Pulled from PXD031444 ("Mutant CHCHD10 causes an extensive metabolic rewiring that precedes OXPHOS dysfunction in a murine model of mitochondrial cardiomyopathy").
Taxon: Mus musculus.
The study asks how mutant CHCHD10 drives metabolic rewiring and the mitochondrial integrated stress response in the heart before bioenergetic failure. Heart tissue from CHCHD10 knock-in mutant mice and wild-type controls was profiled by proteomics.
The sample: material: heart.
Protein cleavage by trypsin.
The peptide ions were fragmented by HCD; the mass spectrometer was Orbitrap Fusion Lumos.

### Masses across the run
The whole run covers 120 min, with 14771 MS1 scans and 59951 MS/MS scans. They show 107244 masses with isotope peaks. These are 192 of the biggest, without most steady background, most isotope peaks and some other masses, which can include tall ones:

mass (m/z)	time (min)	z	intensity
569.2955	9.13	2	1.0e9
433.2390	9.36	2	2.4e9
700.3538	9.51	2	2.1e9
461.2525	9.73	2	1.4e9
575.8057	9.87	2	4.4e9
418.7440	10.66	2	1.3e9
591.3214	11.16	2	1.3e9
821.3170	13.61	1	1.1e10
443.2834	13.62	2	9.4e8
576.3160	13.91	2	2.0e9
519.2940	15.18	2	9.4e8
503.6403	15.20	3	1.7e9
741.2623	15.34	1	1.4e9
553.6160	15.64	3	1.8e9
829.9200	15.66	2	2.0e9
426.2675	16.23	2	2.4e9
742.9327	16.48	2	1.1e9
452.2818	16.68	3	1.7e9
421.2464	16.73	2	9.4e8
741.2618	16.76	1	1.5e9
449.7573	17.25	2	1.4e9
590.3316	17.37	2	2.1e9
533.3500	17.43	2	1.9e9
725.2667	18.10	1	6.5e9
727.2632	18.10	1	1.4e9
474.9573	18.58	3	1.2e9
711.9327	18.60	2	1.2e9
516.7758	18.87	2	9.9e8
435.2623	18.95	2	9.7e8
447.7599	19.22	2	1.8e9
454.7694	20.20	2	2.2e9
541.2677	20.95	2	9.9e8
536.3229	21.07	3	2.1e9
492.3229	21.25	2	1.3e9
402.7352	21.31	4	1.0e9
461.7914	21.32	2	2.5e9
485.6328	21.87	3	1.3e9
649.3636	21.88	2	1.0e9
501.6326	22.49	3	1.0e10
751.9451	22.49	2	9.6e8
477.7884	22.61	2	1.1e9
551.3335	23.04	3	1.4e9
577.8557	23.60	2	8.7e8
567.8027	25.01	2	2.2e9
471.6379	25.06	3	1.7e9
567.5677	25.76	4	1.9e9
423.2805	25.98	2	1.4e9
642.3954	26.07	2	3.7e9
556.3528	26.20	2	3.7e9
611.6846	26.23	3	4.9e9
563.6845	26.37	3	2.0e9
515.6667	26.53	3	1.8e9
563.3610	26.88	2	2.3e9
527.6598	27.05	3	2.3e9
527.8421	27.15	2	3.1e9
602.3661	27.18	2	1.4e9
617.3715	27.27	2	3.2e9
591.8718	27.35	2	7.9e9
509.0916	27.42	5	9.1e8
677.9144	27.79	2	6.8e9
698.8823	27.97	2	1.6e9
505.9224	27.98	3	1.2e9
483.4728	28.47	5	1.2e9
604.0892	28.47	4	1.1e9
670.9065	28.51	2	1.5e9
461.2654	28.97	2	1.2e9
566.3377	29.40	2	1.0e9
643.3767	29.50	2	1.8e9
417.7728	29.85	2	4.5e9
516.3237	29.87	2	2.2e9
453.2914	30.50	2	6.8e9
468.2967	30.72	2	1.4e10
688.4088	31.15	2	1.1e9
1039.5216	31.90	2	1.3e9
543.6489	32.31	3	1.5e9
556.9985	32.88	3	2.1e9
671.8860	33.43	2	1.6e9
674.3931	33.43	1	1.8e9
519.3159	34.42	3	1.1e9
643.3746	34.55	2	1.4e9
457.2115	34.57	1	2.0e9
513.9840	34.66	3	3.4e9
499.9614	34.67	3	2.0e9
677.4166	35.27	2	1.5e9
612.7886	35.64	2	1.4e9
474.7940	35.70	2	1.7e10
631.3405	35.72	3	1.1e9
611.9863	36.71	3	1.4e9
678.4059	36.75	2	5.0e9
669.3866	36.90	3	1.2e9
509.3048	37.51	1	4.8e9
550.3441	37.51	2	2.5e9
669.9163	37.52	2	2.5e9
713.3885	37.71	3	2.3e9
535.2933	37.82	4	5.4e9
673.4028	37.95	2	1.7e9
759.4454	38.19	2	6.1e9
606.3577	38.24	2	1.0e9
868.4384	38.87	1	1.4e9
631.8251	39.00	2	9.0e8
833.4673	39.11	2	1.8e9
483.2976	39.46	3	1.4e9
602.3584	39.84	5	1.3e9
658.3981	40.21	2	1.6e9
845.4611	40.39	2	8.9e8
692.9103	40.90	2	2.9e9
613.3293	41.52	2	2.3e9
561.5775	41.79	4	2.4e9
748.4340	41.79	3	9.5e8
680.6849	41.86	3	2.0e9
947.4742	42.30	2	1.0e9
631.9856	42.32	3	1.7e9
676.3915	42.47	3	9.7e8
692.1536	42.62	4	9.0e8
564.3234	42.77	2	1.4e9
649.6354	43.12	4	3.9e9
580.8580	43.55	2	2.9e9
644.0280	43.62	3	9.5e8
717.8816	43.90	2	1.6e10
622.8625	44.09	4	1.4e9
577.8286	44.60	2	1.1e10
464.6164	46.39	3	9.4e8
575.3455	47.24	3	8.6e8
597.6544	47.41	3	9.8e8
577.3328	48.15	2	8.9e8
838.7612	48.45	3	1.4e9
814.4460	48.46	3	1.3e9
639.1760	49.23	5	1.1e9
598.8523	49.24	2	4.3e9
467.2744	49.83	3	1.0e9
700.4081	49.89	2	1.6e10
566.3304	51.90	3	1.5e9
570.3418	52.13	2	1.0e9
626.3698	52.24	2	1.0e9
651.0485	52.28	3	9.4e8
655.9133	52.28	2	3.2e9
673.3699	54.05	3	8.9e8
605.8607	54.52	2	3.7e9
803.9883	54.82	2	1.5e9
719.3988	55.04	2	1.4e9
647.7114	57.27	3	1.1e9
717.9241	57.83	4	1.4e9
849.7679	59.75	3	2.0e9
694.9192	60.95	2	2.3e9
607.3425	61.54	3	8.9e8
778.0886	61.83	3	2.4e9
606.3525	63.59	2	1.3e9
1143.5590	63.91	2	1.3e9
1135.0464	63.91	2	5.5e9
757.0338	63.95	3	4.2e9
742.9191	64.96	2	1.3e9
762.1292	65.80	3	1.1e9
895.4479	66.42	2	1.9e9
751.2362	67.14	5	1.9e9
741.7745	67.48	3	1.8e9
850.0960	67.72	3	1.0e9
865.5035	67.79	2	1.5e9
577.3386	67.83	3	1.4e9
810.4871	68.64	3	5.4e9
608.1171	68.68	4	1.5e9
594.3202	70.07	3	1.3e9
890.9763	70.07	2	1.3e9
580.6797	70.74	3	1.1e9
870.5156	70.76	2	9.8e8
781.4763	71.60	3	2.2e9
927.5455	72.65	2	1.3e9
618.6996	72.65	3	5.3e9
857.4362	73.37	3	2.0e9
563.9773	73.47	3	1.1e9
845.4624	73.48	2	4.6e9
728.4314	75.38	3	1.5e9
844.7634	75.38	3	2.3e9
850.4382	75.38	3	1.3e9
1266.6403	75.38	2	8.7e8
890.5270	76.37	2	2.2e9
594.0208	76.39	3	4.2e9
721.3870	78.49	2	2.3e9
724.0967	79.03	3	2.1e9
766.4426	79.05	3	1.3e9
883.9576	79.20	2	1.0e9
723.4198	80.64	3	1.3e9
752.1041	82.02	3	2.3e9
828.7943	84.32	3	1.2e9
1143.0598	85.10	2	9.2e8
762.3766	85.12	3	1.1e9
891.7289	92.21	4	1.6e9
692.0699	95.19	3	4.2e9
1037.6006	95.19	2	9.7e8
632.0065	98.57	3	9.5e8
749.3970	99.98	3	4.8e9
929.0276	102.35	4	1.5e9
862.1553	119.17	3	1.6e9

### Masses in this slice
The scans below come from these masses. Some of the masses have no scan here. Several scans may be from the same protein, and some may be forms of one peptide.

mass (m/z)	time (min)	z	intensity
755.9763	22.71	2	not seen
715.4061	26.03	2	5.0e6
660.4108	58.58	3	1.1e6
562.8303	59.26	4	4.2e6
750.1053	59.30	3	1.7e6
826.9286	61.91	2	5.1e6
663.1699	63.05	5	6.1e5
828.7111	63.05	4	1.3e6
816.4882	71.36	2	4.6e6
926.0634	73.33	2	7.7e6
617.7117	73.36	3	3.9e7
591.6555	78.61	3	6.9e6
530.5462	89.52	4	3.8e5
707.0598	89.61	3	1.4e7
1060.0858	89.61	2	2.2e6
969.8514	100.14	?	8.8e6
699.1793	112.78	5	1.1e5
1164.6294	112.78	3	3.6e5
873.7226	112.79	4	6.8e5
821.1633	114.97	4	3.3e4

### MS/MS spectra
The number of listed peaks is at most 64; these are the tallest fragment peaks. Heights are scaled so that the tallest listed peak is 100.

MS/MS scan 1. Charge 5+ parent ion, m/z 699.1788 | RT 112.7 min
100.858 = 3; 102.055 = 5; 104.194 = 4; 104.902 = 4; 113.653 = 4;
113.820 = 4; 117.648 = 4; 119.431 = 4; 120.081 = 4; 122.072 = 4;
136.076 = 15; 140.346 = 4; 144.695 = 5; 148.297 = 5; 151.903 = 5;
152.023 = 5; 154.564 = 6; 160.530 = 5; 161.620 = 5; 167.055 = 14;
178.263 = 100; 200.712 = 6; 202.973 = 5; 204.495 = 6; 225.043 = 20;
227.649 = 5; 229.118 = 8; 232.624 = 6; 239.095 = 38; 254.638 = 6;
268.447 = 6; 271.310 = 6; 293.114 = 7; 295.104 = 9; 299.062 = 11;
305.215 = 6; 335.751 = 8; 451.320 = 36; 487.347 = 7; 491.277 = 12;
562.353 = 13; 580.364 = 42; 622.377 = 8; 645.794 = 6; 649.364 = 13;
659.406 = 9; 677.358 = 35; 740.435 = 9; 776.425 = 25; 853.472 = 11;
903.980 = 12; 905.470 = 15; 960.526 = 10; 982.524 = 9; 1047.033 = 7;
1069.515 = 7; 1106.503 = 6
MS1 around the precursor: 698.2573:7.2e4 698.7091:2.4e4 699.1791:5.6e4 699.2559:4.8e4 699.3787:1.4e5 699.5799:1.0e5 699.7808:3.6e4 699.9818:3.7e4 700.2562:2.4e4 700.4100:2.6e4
Assigned peaks: 580.36 (y2), 451.32 (y1), 677.36 (b3), 776.43 (b4), 136.08 (imm(Y)), 905.47 (b5), 562.35 (y2-H2O), 649.36 (a3), 903.98 (b10++), 491.28 (b2), 853.47 (y4), 960.53 (b11++), 659.41 (int(PK(tmtpro)E)), 982.52 (y5), 305.22 (tag ion), 102.06 (imm(E))
Sequence: (tmtpro)-EGWVEQDPK(tmtpro)EILQSVYEC(cam)IEK(tmtpro)
Reliability: 99%
Source protein: Glycerol kinase (Gk, Q64516)

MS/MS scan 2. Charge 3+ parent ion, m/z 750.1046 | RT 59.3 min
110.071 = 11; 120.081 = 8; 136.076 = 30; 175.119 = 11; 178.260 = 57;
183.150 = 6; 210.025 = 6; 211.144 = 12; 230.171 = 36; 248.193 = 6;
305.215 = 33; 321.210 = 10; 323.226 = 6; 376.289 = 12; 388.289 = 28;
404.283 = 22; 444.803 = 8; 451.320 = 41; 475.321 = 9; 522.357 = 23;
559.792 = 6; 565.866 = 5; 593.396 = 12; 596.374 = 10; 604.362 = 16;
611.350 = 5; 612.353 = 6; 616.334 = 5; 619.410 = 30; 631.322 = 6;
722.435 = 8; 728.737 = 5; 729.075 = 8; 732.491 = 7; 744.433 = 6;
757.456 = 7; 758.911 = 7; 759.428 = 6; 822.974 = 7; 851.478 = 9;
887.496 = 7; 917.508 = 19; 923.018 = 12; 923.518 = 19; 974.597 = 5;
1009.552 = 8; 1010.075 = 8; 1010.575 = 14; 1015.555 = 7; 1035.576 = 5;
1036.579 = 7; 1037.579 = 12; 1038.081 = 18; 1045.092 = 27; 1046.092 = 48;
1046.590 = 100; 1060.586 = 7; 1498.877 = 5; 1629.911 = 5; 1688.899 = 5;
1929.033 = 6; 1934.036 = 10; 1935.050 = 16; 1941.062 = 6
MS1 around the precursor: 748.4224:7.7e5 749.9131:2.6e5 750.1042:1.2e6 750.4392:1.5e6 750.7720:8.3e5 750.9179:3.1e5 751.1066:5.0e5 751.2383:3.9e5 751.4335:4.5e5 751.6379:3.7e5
Assigned peaks: 451.32 (y1), 305.22 (tag ion), 619.41 (y3), 522.36 (y2), 404.28 (b1), 923.52 (y13++ iso1), 604.36 (b3), 376.29 (a1), 923.02 (y13++), 110.07 (imm(H)), 475.32 (b2), 120.08 (imm(F)), 444.80 (y5++), 732.49 (y4), 822.97 (y11++), 887.50 (y12++), 758.91 (b10++), 744.43 (prec-NH3+++), 559.79 (b7++), 616.33 (b8++), 565.87 (y7++)
Sequence: (tmtpro)-VAEFHTELERLPAK(tmtpro)
Reliability: 99%
Source protein: 26S proteasome non-ATPase regulatory subunit 8 (Psmd8, Q9CX56)

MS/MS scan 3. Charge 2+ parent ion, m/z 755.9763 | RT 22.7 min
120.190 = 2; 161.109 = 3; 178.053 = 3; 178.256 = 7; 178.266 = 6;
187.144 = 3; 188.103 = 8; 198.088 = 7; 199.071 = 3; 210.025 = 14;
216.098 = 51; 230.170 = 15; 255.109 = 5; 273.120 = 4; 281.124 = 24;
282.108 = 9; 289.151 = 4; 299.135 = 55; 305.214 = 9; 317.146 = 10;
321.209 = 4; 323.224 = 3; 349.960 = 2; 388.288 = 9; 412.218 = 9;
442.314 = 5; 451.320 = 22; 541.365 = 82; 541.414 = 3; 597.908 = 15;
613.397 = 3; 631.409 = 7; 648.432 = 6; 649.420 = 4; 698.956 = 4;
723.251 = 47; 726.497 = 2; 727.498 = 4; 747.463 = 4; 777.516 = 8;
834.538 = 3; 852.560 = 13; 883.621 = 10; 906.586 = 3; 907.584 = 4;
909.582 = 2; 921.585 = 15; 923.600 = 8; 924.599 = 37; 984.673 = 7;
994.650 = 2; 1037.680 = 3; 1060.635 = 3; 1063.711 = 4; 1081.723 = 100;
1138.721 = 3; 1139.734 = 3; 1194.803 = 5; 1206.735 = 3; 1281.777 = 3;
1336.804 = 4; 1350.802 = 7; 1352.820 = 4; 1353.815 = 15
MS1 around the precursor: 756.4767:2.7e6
Assigned peaks: 1081.72 (y4), 541.37 (y4++), 299.14 (b3-H2O), 216.10 (b2), 451.32 (y1), 597.91 (y5++), 317.15 (b3), 883.62 (y2), 305.21 (tag ion), 412.22 (b4-H2O), 188.10 (a2), 631.41 (int(PTK(tmtpro))), 984.67 (y3), 198.09 (b2-H2O), 648.43 (y6++), 1194.80 (y5), 1063.71 (y4-H2O), 747.46 (prec-NH3++), 289.15 (a3), 698.96 (y7++), 1060.64 (b7), 199.07 (b2-NH3), 613.40 (int(PTK(tmtpro)-H2O))
Sequence: NTTIPTK(tmtpro)K(tmtpro)
Reliability: 99%
Source protein: Stress-70 protein, mitochondrial (Hspa9, P38647)

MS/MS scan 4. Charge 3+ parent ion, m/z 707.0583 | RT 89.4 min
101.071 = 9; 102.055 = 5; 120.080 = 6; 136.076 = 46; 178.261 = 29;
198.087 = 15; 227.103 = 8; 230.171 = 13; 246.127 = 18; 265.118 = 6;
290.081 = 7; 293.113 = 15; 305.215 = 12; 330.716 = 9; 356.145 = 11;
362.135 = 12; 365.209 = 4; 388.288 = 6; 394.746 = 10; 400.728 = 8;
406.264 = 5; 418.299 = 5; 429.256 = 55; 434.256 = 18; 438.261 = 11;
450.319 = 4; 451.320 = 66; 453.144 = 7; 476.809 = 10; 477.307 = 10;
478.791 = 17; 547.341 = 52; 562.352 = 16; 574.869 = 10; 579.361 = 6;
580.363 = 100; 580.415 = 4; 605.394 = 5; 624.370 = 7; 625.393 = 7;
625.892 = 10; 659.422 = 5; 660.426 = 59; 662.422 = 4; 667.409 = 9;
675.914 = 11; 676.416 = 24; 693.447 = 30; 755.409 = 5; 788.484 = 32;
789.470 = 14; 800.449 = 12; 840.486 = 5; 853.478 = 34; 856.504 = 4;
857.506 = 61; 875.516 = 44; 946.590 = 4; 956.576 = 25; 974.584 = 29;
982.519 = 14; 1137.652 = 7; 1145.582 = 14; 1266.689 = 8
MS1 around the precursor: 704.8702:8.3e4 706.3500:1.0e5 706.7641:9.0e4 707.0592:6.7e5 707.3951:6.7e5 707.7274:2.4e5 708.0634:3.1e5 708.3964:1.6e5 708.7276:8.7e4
Compared with scan 1, this peptide measures about 1372.70 Da lighter. The peaks in common include that scan's y1, y2, y4 and y5.
Assigned peaks: 580.36 (y2), 451.32 (y1), 857.51 (b5-H2O), 660.43 (b3), 547.34 (b2), 136.08 (imm(Y)), 875.52 (b5), 853.48 (y4), 788.48 (b4), 693.45 (y3), 974.58 (b6), 956.58 (b6-H2O), 676.42 (y3-NH3), 434.26 (b1), 562.35 (y2-H2O), 293.11 (int(YE)), 982.52 (y5), 1145.58 (y6), 305.22 (tag ion), 101.07 (imm(Q)), 1266.69 (b8), 290.08 (int(EC(cam))), 453.14 (int(YEC(cam))), 1137.65 (b7), 265.12 (int(YE-CO)), 406.26 (a1), 102.06 (imm(E)), 946.59 (a6)
Sequence: (tmtpro)-EILQSVYEC(cam)IEK(tmtpro)
Reliability: 99%
Source protein: Glycerol kinase (Gk, Q64516)

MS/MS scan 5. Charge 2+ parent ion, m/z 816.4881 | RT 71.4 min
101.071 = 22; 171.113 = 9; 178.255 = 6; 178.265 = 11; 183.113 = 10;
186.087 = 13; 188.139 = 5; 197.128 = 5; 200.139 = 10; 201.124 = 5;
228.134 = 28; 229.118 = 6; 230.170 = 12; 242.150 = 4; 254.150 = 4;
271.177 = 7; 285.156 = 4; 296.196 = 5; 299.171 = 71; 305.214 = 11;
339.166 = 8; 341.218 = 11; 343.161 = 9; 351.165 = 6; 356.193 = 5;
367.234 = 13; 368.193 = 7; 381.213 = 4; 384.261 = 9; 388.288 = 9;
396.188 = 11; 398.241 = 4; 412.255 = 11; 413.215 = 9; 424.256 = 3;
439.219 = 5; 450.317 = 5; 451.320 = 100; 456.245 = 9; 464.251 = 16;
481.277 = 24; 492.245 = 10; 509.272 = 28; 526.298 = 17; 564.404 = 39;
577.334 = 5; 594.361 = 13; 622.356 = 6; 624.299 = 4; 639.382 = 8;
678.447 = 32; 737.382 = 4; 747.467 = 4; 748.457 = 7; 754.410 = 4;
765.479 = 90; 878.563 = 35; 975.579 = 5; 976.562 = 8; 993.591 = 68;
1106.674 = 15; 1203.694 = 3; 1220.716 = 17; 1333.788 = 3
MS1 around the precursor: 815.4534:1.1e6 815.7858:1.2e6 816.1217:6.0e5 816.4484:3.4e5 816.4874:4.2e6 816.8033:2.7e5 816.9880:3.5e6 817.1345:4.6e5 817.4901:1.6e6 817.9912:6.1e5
Assigned peaks: 451.32 (y1), 765.48 (y4), 299.17 (b3), 993.59 (y6), 564.40 (y2), 878.56 (y5), 678.45 (y3), 228.13 (int(LN)), 509.27 (b5-NH3), 101.07 (imm(Q)), 1220.72 (y8), 526.30 (b5), 1106.67 (y7), 186.09 (int(GQ)), 305.21 (tag ion), 412.26 (b4), 341.22 (int(LNI)), 183.11 (int(IS-H2O)), 200.14 (int(LN-CO)), 343.16 (int(NID)), 413.22 (int(GQLN)), 171.11 (b2), 456.25 (int(LNID)), 384.26 (a4), 639.38 (b6), 976.56 (y6-NH3), 271.18 (a3), 748.46 (y4-NH3), 622.36 (b6-NH3), 229.12 (int(ID)), 201.12 (int(IS)), 975.58 (y6-H2O), 356.19 (int(QLN)), 754.41 (b7), 737.38 (b7-NH3), 242.15 (int(QL)), 747.47 (y4-H2O), 1203.69 (y8-NH3)
Sequence: LGQLNIDISNIK(tmtpro)
Reliability: 99%
Source protein: Glycerol kinase (Gk, Q64516)

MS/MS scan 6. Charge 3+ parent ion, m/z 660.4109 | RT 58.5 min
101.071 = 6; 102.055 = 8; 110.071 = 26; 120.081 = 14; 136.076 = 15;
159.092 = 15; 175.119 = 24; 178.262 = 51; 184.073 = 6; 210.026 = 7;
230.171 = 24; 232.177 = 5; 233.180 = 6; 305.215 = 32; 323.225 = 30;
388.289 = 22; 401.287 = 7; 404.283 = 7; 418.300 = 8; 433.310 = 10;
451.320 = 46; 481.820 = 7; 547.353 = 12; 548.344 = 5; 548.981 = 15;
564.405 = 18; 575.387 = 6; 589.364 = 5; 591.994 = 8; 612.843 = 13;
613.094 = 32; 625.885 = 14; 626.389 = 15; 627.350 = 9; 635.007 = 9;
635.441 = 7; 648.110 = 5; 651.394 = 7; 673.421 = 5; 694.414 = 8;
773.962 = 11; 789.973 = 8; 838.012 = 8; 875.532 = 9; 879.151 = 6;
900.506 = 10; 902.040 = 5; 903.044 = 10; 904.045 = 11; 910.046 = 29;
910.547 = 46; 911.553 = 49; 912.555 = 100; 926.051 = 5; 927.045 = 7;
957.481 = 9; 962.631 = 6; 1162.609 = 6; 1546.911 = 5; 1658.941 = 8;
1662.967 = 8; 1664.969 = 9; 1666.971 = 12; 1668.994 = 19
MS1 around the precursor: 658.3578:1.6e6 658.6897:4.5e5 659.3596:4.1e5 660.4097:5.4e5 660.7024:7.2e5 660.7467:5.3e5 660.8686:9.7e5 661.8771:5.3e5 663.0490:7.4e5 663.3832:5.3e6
Assigned peaks: 305.22 (tag ion), 175.12 (y1), 773.96 (y10++), 102.06 (imm(E)), 789.97 (b8++), 401.29 (y3), 651.39 (y8-NH3++), 481.82 (y5++), 962.63 (y5), 101.07 (imm(Q)), 1546.91 (y10)
Sequence: K(tmtpro)LDQVEK(tmtpro)ELLR
Reliability: 45%
Other possibilities: (tmtpro)-KLDQVEK(tmtpro)ELLR 5%
The fragments leave the site open.
Source protein: ATP synthase peripheral stalk subunit OSCP, mitochondrial (Atp5po, Q9DB20), if the peptide is right

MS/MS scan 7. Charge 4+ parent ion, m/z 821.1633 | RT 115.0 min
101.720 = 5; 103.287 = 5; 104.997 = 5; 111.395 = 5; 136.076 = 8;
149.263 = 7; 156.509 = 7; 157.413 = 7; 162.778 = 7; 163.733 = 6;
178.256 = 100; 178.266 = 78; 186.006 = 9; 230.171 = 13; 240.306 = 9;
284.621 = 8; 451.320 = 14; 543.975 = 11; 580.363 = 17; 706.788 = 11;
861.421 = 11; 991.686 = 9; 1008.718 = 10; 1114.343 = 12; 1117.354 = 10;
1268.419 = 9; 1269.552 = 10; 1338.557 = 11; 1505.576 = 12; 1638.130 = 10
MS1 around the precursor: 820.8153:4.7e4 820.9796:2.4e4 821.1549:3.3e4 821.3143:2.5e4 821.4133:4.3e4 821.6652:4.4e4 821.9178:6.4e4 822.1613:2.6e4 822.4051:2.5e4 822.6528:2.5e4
Assigned peaks: -
Sequence: unidentified

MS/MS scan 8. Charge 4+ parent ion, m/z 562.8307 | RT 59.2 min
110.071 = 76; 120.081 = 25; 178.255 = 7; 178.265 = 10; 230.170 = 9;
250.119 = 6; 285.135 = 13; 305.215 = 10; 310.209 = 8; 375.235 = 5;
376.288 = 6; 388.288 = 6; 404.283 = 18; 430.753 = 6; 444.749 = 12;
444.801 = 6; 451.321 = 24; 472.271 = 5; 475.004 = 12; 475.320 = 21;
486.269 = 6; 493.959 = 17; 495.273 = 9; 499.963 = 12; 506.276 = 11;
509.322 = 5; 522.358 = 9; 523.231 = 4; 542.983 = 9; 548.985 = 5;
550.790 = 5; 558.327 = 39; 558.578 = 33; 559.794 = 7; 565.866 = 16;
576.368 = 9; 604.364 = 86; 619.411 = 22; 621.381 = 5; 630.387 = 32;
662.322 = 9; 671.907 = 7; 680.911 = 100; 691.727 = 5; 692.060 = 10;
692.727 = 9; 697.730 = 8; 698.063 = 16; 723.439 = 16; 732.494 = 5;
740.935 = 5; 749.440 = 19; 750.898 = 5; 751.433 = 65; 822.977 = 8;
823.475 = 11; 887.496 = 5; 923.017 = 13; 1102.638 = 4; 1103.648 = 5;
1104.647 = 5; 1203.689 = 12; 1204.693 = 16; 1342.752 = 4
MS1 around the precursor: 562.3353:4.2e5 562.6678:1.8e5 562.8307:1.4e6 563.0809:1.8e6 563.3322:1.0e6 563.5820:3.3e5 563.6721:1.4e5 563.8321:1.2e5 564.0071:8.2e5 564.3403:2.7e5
Same neutral mass as scan 2, in a different charge state and at about the same time. Shared peaks include scan 2's y2, y3, y4, y5++, y7++, y11++, y12++ and y13++.
Assigned peaks: 680.91 (y9++), 604.36 (b3), 110.07 (imm(H)), 751.43 (b4), 558.33 (prec-H2O++++), 558.58 (prec-NH3++++), 630.39 (y8++), 120.08 (imm(F)), 451.32 (y1), 619.41 (y3), 475.32 (b2), 749.44 (y10++), 404.28 (b1), 723.44 (a4), 565.87 (y7++), 923.02 (y13++), 285.14 (int(FH)), 499.96 (y10+++), 444.75 (b5++), 506.28 (b10+++), 823.48 (y11++ iso1), 305.22 (tag ion), 522.36 (y2), 495.27 (b6++), 576.37 (a3), 822.98 (y11++), 310.21 (y3++), 559.79 (b7++), 671.91 (y9-H2O++), 444.80 (y5++), 376.29 (a1), 486.27 (b6-H2O++), 887.50 (y12++), 509.32 (y6++), 732.49 (y4), 550.79 (b7-H2O++), 548.99 (y11+++), 621.38 (y8-H2O++)
Sequence: (tmtpro)-VAEFHTELERLPAK(tmtpro)
Reliability: 99%
Source protein: 26S proteasome non-ATPase regulatory subunit 8 (Psmd8, Q9CX56)

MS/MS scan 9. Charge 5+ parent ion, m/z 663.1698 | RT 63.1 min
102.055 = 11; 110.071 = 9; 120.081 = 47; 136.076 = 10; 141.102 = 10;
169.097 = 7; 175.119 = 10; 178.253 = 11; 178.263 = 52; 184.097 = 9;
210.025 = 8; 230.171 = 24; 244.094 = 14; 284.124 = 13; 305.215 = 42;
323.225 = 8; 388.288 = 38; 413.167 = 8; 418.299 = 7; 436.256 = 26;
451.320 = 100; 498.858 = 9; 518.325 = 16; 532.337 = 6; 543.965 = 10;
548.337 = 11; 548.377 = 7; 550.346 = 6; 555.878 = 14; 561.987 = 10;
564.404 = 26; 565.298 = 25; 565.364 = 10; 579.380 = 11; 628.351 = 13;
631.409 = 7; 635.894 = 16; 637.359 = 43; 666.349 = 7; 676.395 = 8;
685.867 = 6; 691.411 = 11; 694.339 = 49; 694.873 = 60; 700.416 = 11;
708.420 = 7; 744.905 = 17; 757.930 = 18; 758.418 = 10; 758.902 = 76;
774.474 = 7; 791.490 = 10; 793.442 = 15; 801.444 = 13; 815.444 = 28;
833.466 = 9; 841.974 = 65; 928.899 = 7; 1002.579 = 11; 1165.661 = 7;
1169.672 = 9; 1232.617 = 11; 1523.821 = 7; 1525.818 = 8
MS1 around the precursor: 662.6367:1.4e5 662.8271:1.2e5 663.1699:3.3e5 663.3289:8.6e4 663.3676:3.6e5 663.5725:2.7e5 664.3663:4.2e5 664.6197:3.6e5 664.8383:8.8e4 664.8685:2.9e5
Assigned peaks: 451.32 (y1), 758.90 (b7++), 841.97 (y9++), 694.87 (b6++), 694.34 (b3), 120.08 (imm(F)), 637.36 (b5++), 305.22 (tag ion), 815.44 (b8++), 436.26 (b1), 564.40 (y2), 565.30 (b2), 757.93 (y7++), 635.89 (y5++), 793.44 (y8++), 244.09 (int(DQ)), 555.88 (y4++), 628.35 (b5-H2O++), 284.12 (int(PAD)), 548.34 (int(K(tmtpro)D)), 691.41 (y6-H2O++), 700.42 (y6++), 102.06 (imm(E)), 141.10 (int(PA-CO)), 498.86 (y3++), 833.47 (y9-NH3++), 413.17 (int(PADE)), 676.40 (int(K(tmtpro)DQ)), 169.10 (int(PA)), 666.35 (a3), 685.87 (b6-H2O++)
Sequence: (tmtpro)-MEEFK(tmtpro)DQLPADEC(cam)NK(tmtpro)LK(tmtpro)
Reliability: 99%
Source protein: Stress-70 protein, mitochondrial (Hspa9, P38647)

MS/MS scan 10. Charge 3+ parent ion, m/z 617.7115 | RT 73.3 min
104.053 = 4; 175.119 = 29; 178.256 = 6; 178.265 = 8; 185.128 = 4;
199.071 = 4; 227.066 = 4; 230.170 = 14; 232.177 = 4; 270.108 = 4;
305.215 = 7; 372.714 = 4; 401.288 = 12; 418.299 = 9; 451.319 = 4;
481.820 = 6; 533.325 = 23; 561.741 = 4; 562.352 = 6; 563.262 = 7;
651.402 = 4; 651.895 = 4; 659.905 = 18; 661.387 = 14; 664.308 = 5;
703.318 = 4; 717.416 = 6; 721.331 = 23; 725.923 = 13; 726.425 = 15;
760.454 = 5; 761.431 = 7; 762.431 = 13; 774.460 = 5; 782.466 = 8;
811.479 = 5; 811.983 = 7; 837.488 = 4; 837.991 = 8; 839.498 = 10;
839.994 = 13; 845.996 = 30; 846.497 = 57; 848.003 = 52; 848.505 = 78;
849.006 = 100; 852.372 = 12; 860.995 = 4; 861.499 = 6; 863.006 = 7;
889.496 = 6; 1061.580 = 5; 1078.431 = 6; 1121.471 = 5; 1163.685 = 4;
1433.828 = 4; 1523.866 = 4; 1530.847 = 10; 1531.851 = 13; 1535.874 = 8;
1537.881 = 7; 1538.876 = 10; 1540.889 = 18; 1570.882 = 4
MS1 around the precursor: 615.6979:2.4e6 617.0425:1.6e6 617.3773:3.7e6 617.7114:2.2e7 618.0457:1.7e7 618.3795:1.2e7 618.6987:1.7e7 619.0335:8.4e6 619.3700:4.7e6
Assigned peaks: 175.12 (y1), 533.33 (b2), 659.91 (y8++), 726.43 (b7++ iso1), 661.39 (b3), 725.92 (b7++), 401.29 (y3), 418.30 (b1), 782.47 (b8++), 305.22 (tag ion), 717.42 (y9++), 861.50 (a5), 889.50 (b5), 481.82 (y5++), 760.45 (b4), 1433.83 (y9)
Sequence: (tmtpro)-LDQVEK(tmtpro)ELLR
Reliability: 99%
Source protein: ATP synthase peripheral stalk subunit OSCP, mitochondrial (Atp5po, Q9DB20)

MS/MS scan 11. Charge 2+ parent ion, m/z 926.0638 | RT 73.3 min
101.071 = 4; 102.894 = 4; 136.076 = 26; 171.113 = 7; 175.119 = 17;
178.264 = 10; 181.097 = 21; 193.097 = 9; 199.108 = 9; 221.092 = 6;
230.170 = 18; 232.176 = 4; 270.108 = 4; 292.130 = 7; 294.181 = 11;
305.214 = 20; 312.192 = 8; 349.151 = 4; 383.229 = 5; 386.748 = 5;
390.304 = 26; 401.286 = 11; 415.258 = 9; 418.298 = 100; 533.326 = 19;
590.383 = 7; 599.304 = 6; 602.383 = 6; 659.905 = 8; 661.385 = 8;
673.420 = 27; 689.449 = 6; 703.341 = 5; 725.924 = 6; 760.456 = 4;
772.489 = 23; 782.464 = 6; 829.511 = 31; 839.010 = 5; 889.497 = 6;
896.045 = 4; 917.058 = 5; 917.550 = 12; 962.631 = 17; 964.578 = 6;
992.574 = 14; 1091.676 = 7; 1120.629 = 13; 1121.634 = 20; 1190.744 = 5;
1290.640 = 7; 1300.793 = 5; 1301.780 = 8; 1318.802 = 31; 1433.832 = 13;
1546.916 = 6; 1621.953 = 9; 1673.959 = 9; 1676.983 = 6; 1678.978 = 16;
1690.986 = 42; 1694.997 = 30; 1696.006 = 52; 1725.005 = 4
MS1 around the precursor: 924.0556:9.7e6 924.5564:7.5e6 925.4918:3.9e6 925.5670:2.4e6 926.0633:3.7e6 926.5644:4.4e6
Same neutral mass as scan 10, at another charge and at about the same time. The peaks in common include scan 10's b4, b5, b7++, b8++, y1, y3, y8++ and y9.
Assigned peaks: 418.30 (b1), 1318.80 (y8), 390.30 (a1), 305.21 (tag ion), 533.33 (b2), 962.63 (y5), 175.12 (y1), 1433.83 (y9), 917.55 (prec-NH3++), 401.29 (y3), 661.39 (b3), 1301.78 (y8-NH3), 659.91 (y8++), 1091.68 (y6), 725.92 (b7++), 782.46 (b8++), 889.50 (b5), 839.01 (b9++), 1190.74 (y7), 917.06 (prec-H2O++), 1300.79 (y8-H2O), 101.07 (imm(Q)), 760.46 (b4)
Sequence: (tmtpro)-LDQVEK(tmtpro)ELLR
Reliability: 99%
Source protein: ATP synthase peripheral stalk subunit OSCP, mitochondrial (Atp5po, Q9DB20)

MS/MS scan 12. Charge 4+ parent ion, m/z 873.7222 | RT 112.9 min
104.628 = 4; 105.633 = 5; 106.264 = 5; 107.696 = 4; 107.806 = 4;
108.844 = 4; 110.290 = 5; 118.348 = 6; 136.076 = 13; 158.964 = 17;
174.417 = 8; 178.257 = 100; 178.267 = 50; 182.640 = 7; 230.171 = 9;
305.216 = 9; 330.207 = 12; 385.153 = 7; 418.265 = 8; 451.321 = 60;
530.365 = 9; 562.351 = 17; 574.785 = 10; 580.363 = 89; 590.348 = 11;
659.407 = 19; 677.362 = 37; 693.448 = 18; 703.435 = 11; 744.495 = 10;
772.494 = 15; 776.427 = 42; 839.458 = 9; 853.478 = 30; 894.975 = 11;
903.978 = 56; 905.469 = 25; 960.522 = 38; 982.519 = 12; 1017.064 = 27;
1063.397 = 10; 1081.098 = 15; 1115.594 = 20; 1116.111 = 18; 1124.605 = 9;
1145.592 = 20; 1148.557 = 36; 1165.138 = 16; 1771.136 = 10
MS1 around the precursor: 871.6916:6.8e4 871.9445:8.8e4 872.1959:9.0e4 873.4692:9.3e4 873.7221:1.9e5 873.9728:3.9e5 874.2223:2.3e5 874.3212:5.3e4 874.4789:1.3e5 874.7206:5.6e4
Same neutral mass as scan 1, in a different charge state and at about the same time. Recurring here: that scan's b4, b5, b10++, b11++, y1, y2, y4 and y5.
Assigned peaks: 580.36 (y2), 451.32 (y1), 903.98 (b10++), 776.43 (b4), 960.52 (b11++), 677.36 (b3), 1148.56 (b7), 853.48 (y4), 1017.06 (b12++), 905.47 (b5), 1115.59 (b14-H2O++), 1145.59 (y6), 659.41 (int(PK(tmtpro)E)), 693.45 (y3), 562.35 (y2-H2O), 1165.14 (b15-H2O++), 772.49 (int(PK(tmtpro)EI)), 1081.10 (b13++), 136.08 (imm(Y)), 982.52 (y5), 894.98 (b10-H2O++), 530.37 (int(PK(tmtpro))), 839.46 (b9++), 1124.61 (b14++), 305.22 (tag ion)
Sequence: (tmtpro)-EGWVEQDPK(tmtpro)EILQSVYEC(cam)IEK(tmtpro)
Reliability: 99%
Source protein: Glycerol kinase (Gk, Q64516)

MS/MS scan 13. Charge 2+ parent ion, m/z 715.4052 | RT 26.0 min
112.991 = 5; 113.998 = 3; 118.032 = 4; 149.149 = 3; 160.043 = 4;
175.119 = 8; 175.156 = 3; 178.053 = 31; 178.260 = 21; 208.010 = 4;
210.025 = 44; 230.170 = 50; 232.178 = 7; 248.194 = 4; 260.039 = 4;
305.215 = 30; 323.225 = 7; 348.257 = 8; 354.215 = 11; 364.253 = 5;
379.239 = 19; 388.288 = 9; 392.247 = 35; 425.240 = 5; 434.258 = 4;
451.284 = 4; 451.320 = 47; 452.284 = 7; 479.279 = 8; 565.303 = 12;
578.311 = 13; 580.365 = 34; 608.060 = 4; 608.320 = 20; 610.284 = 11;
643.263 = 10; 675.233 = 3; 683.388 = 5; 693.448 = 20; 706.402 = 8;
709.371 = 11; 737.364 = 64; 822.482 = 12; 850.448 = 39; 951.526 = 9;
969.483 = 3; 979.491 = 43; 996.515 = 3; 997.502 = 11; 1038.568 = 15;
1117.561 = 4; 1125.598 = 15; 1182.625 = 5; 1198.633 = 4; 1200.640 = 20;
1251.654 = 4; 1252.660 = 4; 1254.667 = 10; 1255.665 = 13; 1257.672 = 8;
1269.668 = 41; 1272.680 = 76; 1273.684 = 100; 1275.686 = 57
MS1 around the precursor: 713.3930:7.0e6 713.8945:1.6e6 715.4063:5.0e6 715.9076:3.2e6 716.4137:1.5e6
Assigned peaks: 737.36 (b4), 451.32 (y1), 979.49 (b6), 850.45 (b5), 392.25 (b1), 580.37 (y2), 305.22 (tag ion), 693.45 (y3), 608.32 (b3), 1038.57 (y6), 822.48 (y4), 709.37 (a4), 951.53 (y5), 479.28 (b2), 706.40 (prec-H2O++), 364.25 (a1), 451.28 (a2)
Sequence: (tmtpro)-SSEEIEK(tmtpro)
Reliability: 95%
Source protein: Glycerol kinase (Gk, Q64516) (or a close relative)

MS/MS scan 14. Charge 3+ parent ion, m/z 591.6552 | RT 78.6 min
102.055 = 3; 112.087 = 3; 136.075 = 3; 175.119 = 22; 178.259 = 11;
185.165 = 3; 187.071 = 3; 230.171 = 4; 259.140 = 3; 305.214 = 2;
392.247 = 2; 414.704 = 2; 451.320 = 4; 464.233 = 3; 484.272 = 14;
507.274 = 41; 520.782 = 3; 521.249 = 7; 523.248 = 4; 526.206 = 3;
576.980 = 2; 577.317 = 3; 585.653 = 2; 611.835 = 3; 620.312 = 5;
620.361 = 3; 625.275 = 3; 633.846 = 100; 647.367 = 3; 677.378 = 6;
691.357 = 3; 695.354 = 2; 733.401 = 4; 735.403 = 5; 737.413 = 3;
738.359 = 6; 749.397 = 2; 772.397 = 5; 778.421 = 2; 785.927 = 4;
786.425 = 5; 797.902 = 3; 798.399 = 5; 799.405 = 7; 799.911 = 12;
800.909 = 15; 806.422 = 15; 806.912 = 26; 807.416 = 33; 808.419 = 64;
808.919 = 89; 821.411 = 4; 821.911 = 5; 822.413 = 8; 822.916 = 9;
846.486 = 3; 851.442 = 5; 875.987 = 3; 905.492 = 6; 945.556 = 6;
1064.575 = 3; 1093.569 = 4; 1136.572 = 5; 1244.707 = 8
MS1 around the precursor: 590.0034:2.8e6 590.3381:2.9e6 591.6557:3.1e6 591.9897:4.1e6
Assigned peaks: 633.85 (y12++), 507.27 (b2), 175.12 (y1), 521.25 (y5), 677.38 (b4), 945.56 (y9), 620.31 (y6), 1136.57 (y11-NH3), 733.40 (y7), 691.36 (y13++), 112.09 (imm(R-NH3)), 259.14 (y2-NH3), 464.23 (y4), 620.36 (b3), 846.49 (y8), 392.25 (b1), 305.21 (tag ion), 585.65 (prec-H2O+++)
Sequence: (tmtpro)-SDIGEVILVGGMTR + a sodium ion in place of a proton (+21.982 Da) (site open)
Reliability: 90%
Source protein: Stress-70 protein, mitochondrial (Hspa9, P38647)

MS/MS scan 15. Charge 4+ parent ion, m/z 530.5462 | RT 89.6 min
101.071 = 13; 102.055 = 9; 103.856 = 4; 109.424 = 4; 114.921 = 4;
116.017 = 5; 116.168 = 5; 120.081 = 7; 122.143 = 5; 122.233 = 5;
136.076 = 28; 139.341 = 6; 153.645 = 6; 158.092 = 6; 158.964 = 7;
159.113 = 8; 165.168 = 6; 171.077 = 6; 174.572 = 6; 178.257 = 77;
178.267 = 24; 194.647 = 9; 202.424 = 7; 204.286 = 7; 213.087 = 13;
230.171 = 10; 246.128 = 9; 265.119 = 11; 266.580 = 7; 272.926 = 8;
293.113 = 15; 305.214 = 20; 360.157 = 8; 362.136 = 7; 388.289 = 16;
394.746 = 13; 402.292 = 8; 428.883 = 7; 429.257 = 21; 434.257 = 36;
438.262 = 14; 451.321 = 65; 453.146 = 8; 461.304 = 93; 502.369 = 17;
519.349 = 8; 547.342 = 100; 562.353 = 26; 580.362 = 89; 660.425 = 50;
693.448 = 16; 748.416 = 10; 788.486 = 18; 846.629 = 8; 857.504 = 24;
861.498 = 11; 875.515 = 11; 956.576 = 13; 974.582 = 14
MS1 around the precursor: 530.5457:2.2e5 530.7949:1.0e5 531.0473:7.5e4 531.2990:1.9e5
Same neutral mass as scan 4, at another charge and at about the same time. Shared peaks include that scan's b2, b3, b4, b5, b6, y1, y2 and y3.
Assigned peaks: 547.34 (b2), 580.36 (y2), 451.32 (y1), 660.43 (b3), 434.26 (b1), 136.08 (imm(Y)), 562.35 (y2-H2O), 857.50 (b5-H2O), 305.21 (tag ion), 788.49 (b4), 693.45 (y3), 293.11 (int(YE)), 974.58 (b6), 956.58 (b6-H2O), 101.07 (imm(Q)), 875.52 (b5), 265.12 (int(YE-CO)), 102.06 (imm(E)), 453.15 (int(YEC(cam))), 519.35 (a2)
Sequence: (tmtpro)-EILQSVYEC(cam)IEK(tmtpro)
Reliability: 99%
Source protein: Glycerol kinase (Gk, Q64516)

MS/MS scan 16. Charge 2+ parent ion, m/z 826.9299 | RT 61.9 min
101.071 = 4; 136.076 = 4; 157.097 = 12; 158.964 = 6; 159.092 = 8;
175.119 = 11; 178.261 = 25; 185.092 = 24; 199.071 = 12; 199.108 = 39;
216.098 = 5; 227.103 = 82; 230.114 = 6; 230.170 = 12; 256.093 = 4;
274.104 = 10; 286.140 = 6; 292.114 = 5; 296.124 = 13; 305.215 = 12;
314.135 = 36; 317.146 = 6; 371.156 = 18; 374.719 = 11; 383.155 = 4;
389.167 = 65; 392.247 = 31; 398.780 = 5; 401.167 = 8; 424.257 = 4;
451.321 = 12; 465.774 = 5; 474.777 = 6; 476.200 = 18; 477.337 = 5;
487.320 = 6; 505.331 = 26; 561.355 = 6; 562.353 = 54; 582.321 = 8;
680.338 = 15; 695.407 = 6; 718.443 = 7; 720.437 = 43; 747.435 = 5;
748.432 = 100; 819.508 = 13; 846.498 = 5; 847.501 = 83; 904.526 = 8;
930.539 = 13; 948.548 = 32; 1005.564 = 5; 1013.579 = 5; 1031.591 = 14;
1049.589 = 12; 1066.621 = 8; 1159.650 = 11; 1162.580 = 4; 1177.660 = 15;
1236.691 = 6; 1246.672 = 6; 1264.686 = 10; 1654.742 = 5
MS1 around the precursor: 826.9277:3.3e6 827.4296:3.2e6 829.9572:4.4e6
Assigned peaks: 748.43 (b4), 847.50 (b5), 227.10 (int(PE)), 389.17 (y4), 562.35 (b3), 720.44 (a4), 199.11 (int(PE-CO)), 314.14 (int(SPE)), 948.55 (b6), 392.25 (b1), 505.33 (b2), 185.09 (int(SP)), 476.20 (y5), 371.16 (y4-H2O), 1177.66 (b8), 1031.59 (b7-H2O), 819.51 (a5), 930.54 (b6-H2O), 296.12 (int(SPE-H2O)), 157.10 (int(SP-CO)), 305.22 (tag ion), 1049.59 (b7), 1159.65 (b8-H2O), 274.10 (y3-H2O), 1264.69 (b9), 401.17 (int(SPES)), 159.09 (imm(W)), 230.11 (int(TQ)), 1246.67 (b9-H2O), 1236.69 (a9), 317.15 (int(TQS)), 487.32 (b2-H2O), 216.10 (int(QS)), 477.34 (a2), 292.11 (y3), 101.07 (imm(Q))
Sequence: (tmtpro)-SIGWVTTQSPESG
Reliability: 99%
Source protein: Glycerol kinase (Gk, Q64516)

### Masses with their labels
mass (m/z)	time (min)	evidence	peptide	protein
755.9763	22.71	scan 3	NTTIPTK(tmtpro)K(tmtpro)	Hspa9
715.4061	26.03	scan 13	(tmtpro)-SSEEIEK(tmtpro)	Gk (or a close relative)
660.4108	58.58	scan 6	K(tmtpro)LDQVEK(tmtpro)ELLR (only a guess)	Atp5po, if the peptide is right
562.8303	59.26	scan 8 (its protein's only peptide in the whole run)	(tmtpro)-VAEFHTELERLPAK(tmtpro)	Psmd8 (rests on one peptide)
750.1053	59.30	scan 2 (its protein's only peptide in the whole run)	(tmtpro)-VAEFHTELERLPAK(tmtpro)	Psmd8 (rests on one peptide)
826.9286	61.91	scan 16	(tmtpro)-SIGWVTTQSPESG	Gk
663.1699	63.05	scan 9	(tmtpro)-MEEFK(tmtpro)DQLPADEC(cam)NK(tmtpro)LK(tmtpro)	Hspa9
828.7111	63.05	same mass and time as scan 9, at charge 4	(tmtpro)-MEEFK(tmtpro)DQLPADEC(cam)NK(tmtpro)LK(tmtpro)	Hspa9
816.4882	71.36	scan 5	LGQLNIDISNIK(tmtpro)	Gk
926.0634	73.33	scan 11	(tmtpro)-LDQVEK(tmtpro)ELLR	Atp5po
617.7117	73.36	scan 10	(tmtpro)-LDQVEK(tmtpro)ELLR	Atp5po
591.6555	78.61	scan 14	(tmtpro)-SDIGEVILVGGMTR, carrying a sodium ion in place of a proton (+21.982 Da) at an undetermined site	Hspa9
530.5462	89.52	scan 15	(tmtpro)-EILQSVYEC(cam)IEK(tmtpro)	Gk
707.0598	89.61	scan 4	(tmtpro)-EILQSVYEC(cam)IEK(tmtpro)	Gk
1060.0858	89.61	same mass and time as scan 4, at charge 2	(tmtpro)-EILQSVYEC(cam)IEK(tmtpro)	Gk
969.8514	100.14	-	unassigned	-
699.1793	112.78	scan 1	(tmtpro)-EGWVEQDPK(tmtpro)EILQSVYEC(cam)IEK(tmtpro)	Gk
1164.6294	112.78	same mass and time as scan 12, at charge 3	(tmtpro)-EGWVEQDPK(tmtpro)EILQSVYEC(cam)IEK(tmtpro)	Gk
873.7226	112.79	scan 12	(tmtpro)-EGWVEQDPK(tmtpro)EILQSVYEC(cam)IEK(tmtpro)	Gk
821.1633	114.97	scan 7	unassigned	-

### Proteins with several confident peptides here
- Scans 1, 4, 5, 12, 13, 15 and 16: 5 peptides of Glycerol kinase (Gk, Q64516). These scans cover residues 50-70, 75-86, 347-353 and 516-528 of its 559 residues. 1 of the peptides could also come from a close relative.
- Scans 3, 9 and 14: 3 peptides of Stress-70 protein, mitochondrial (Hspa9, P38647). These scans cover residues 378-391, 461-468 and 596-612 of its 679 residues.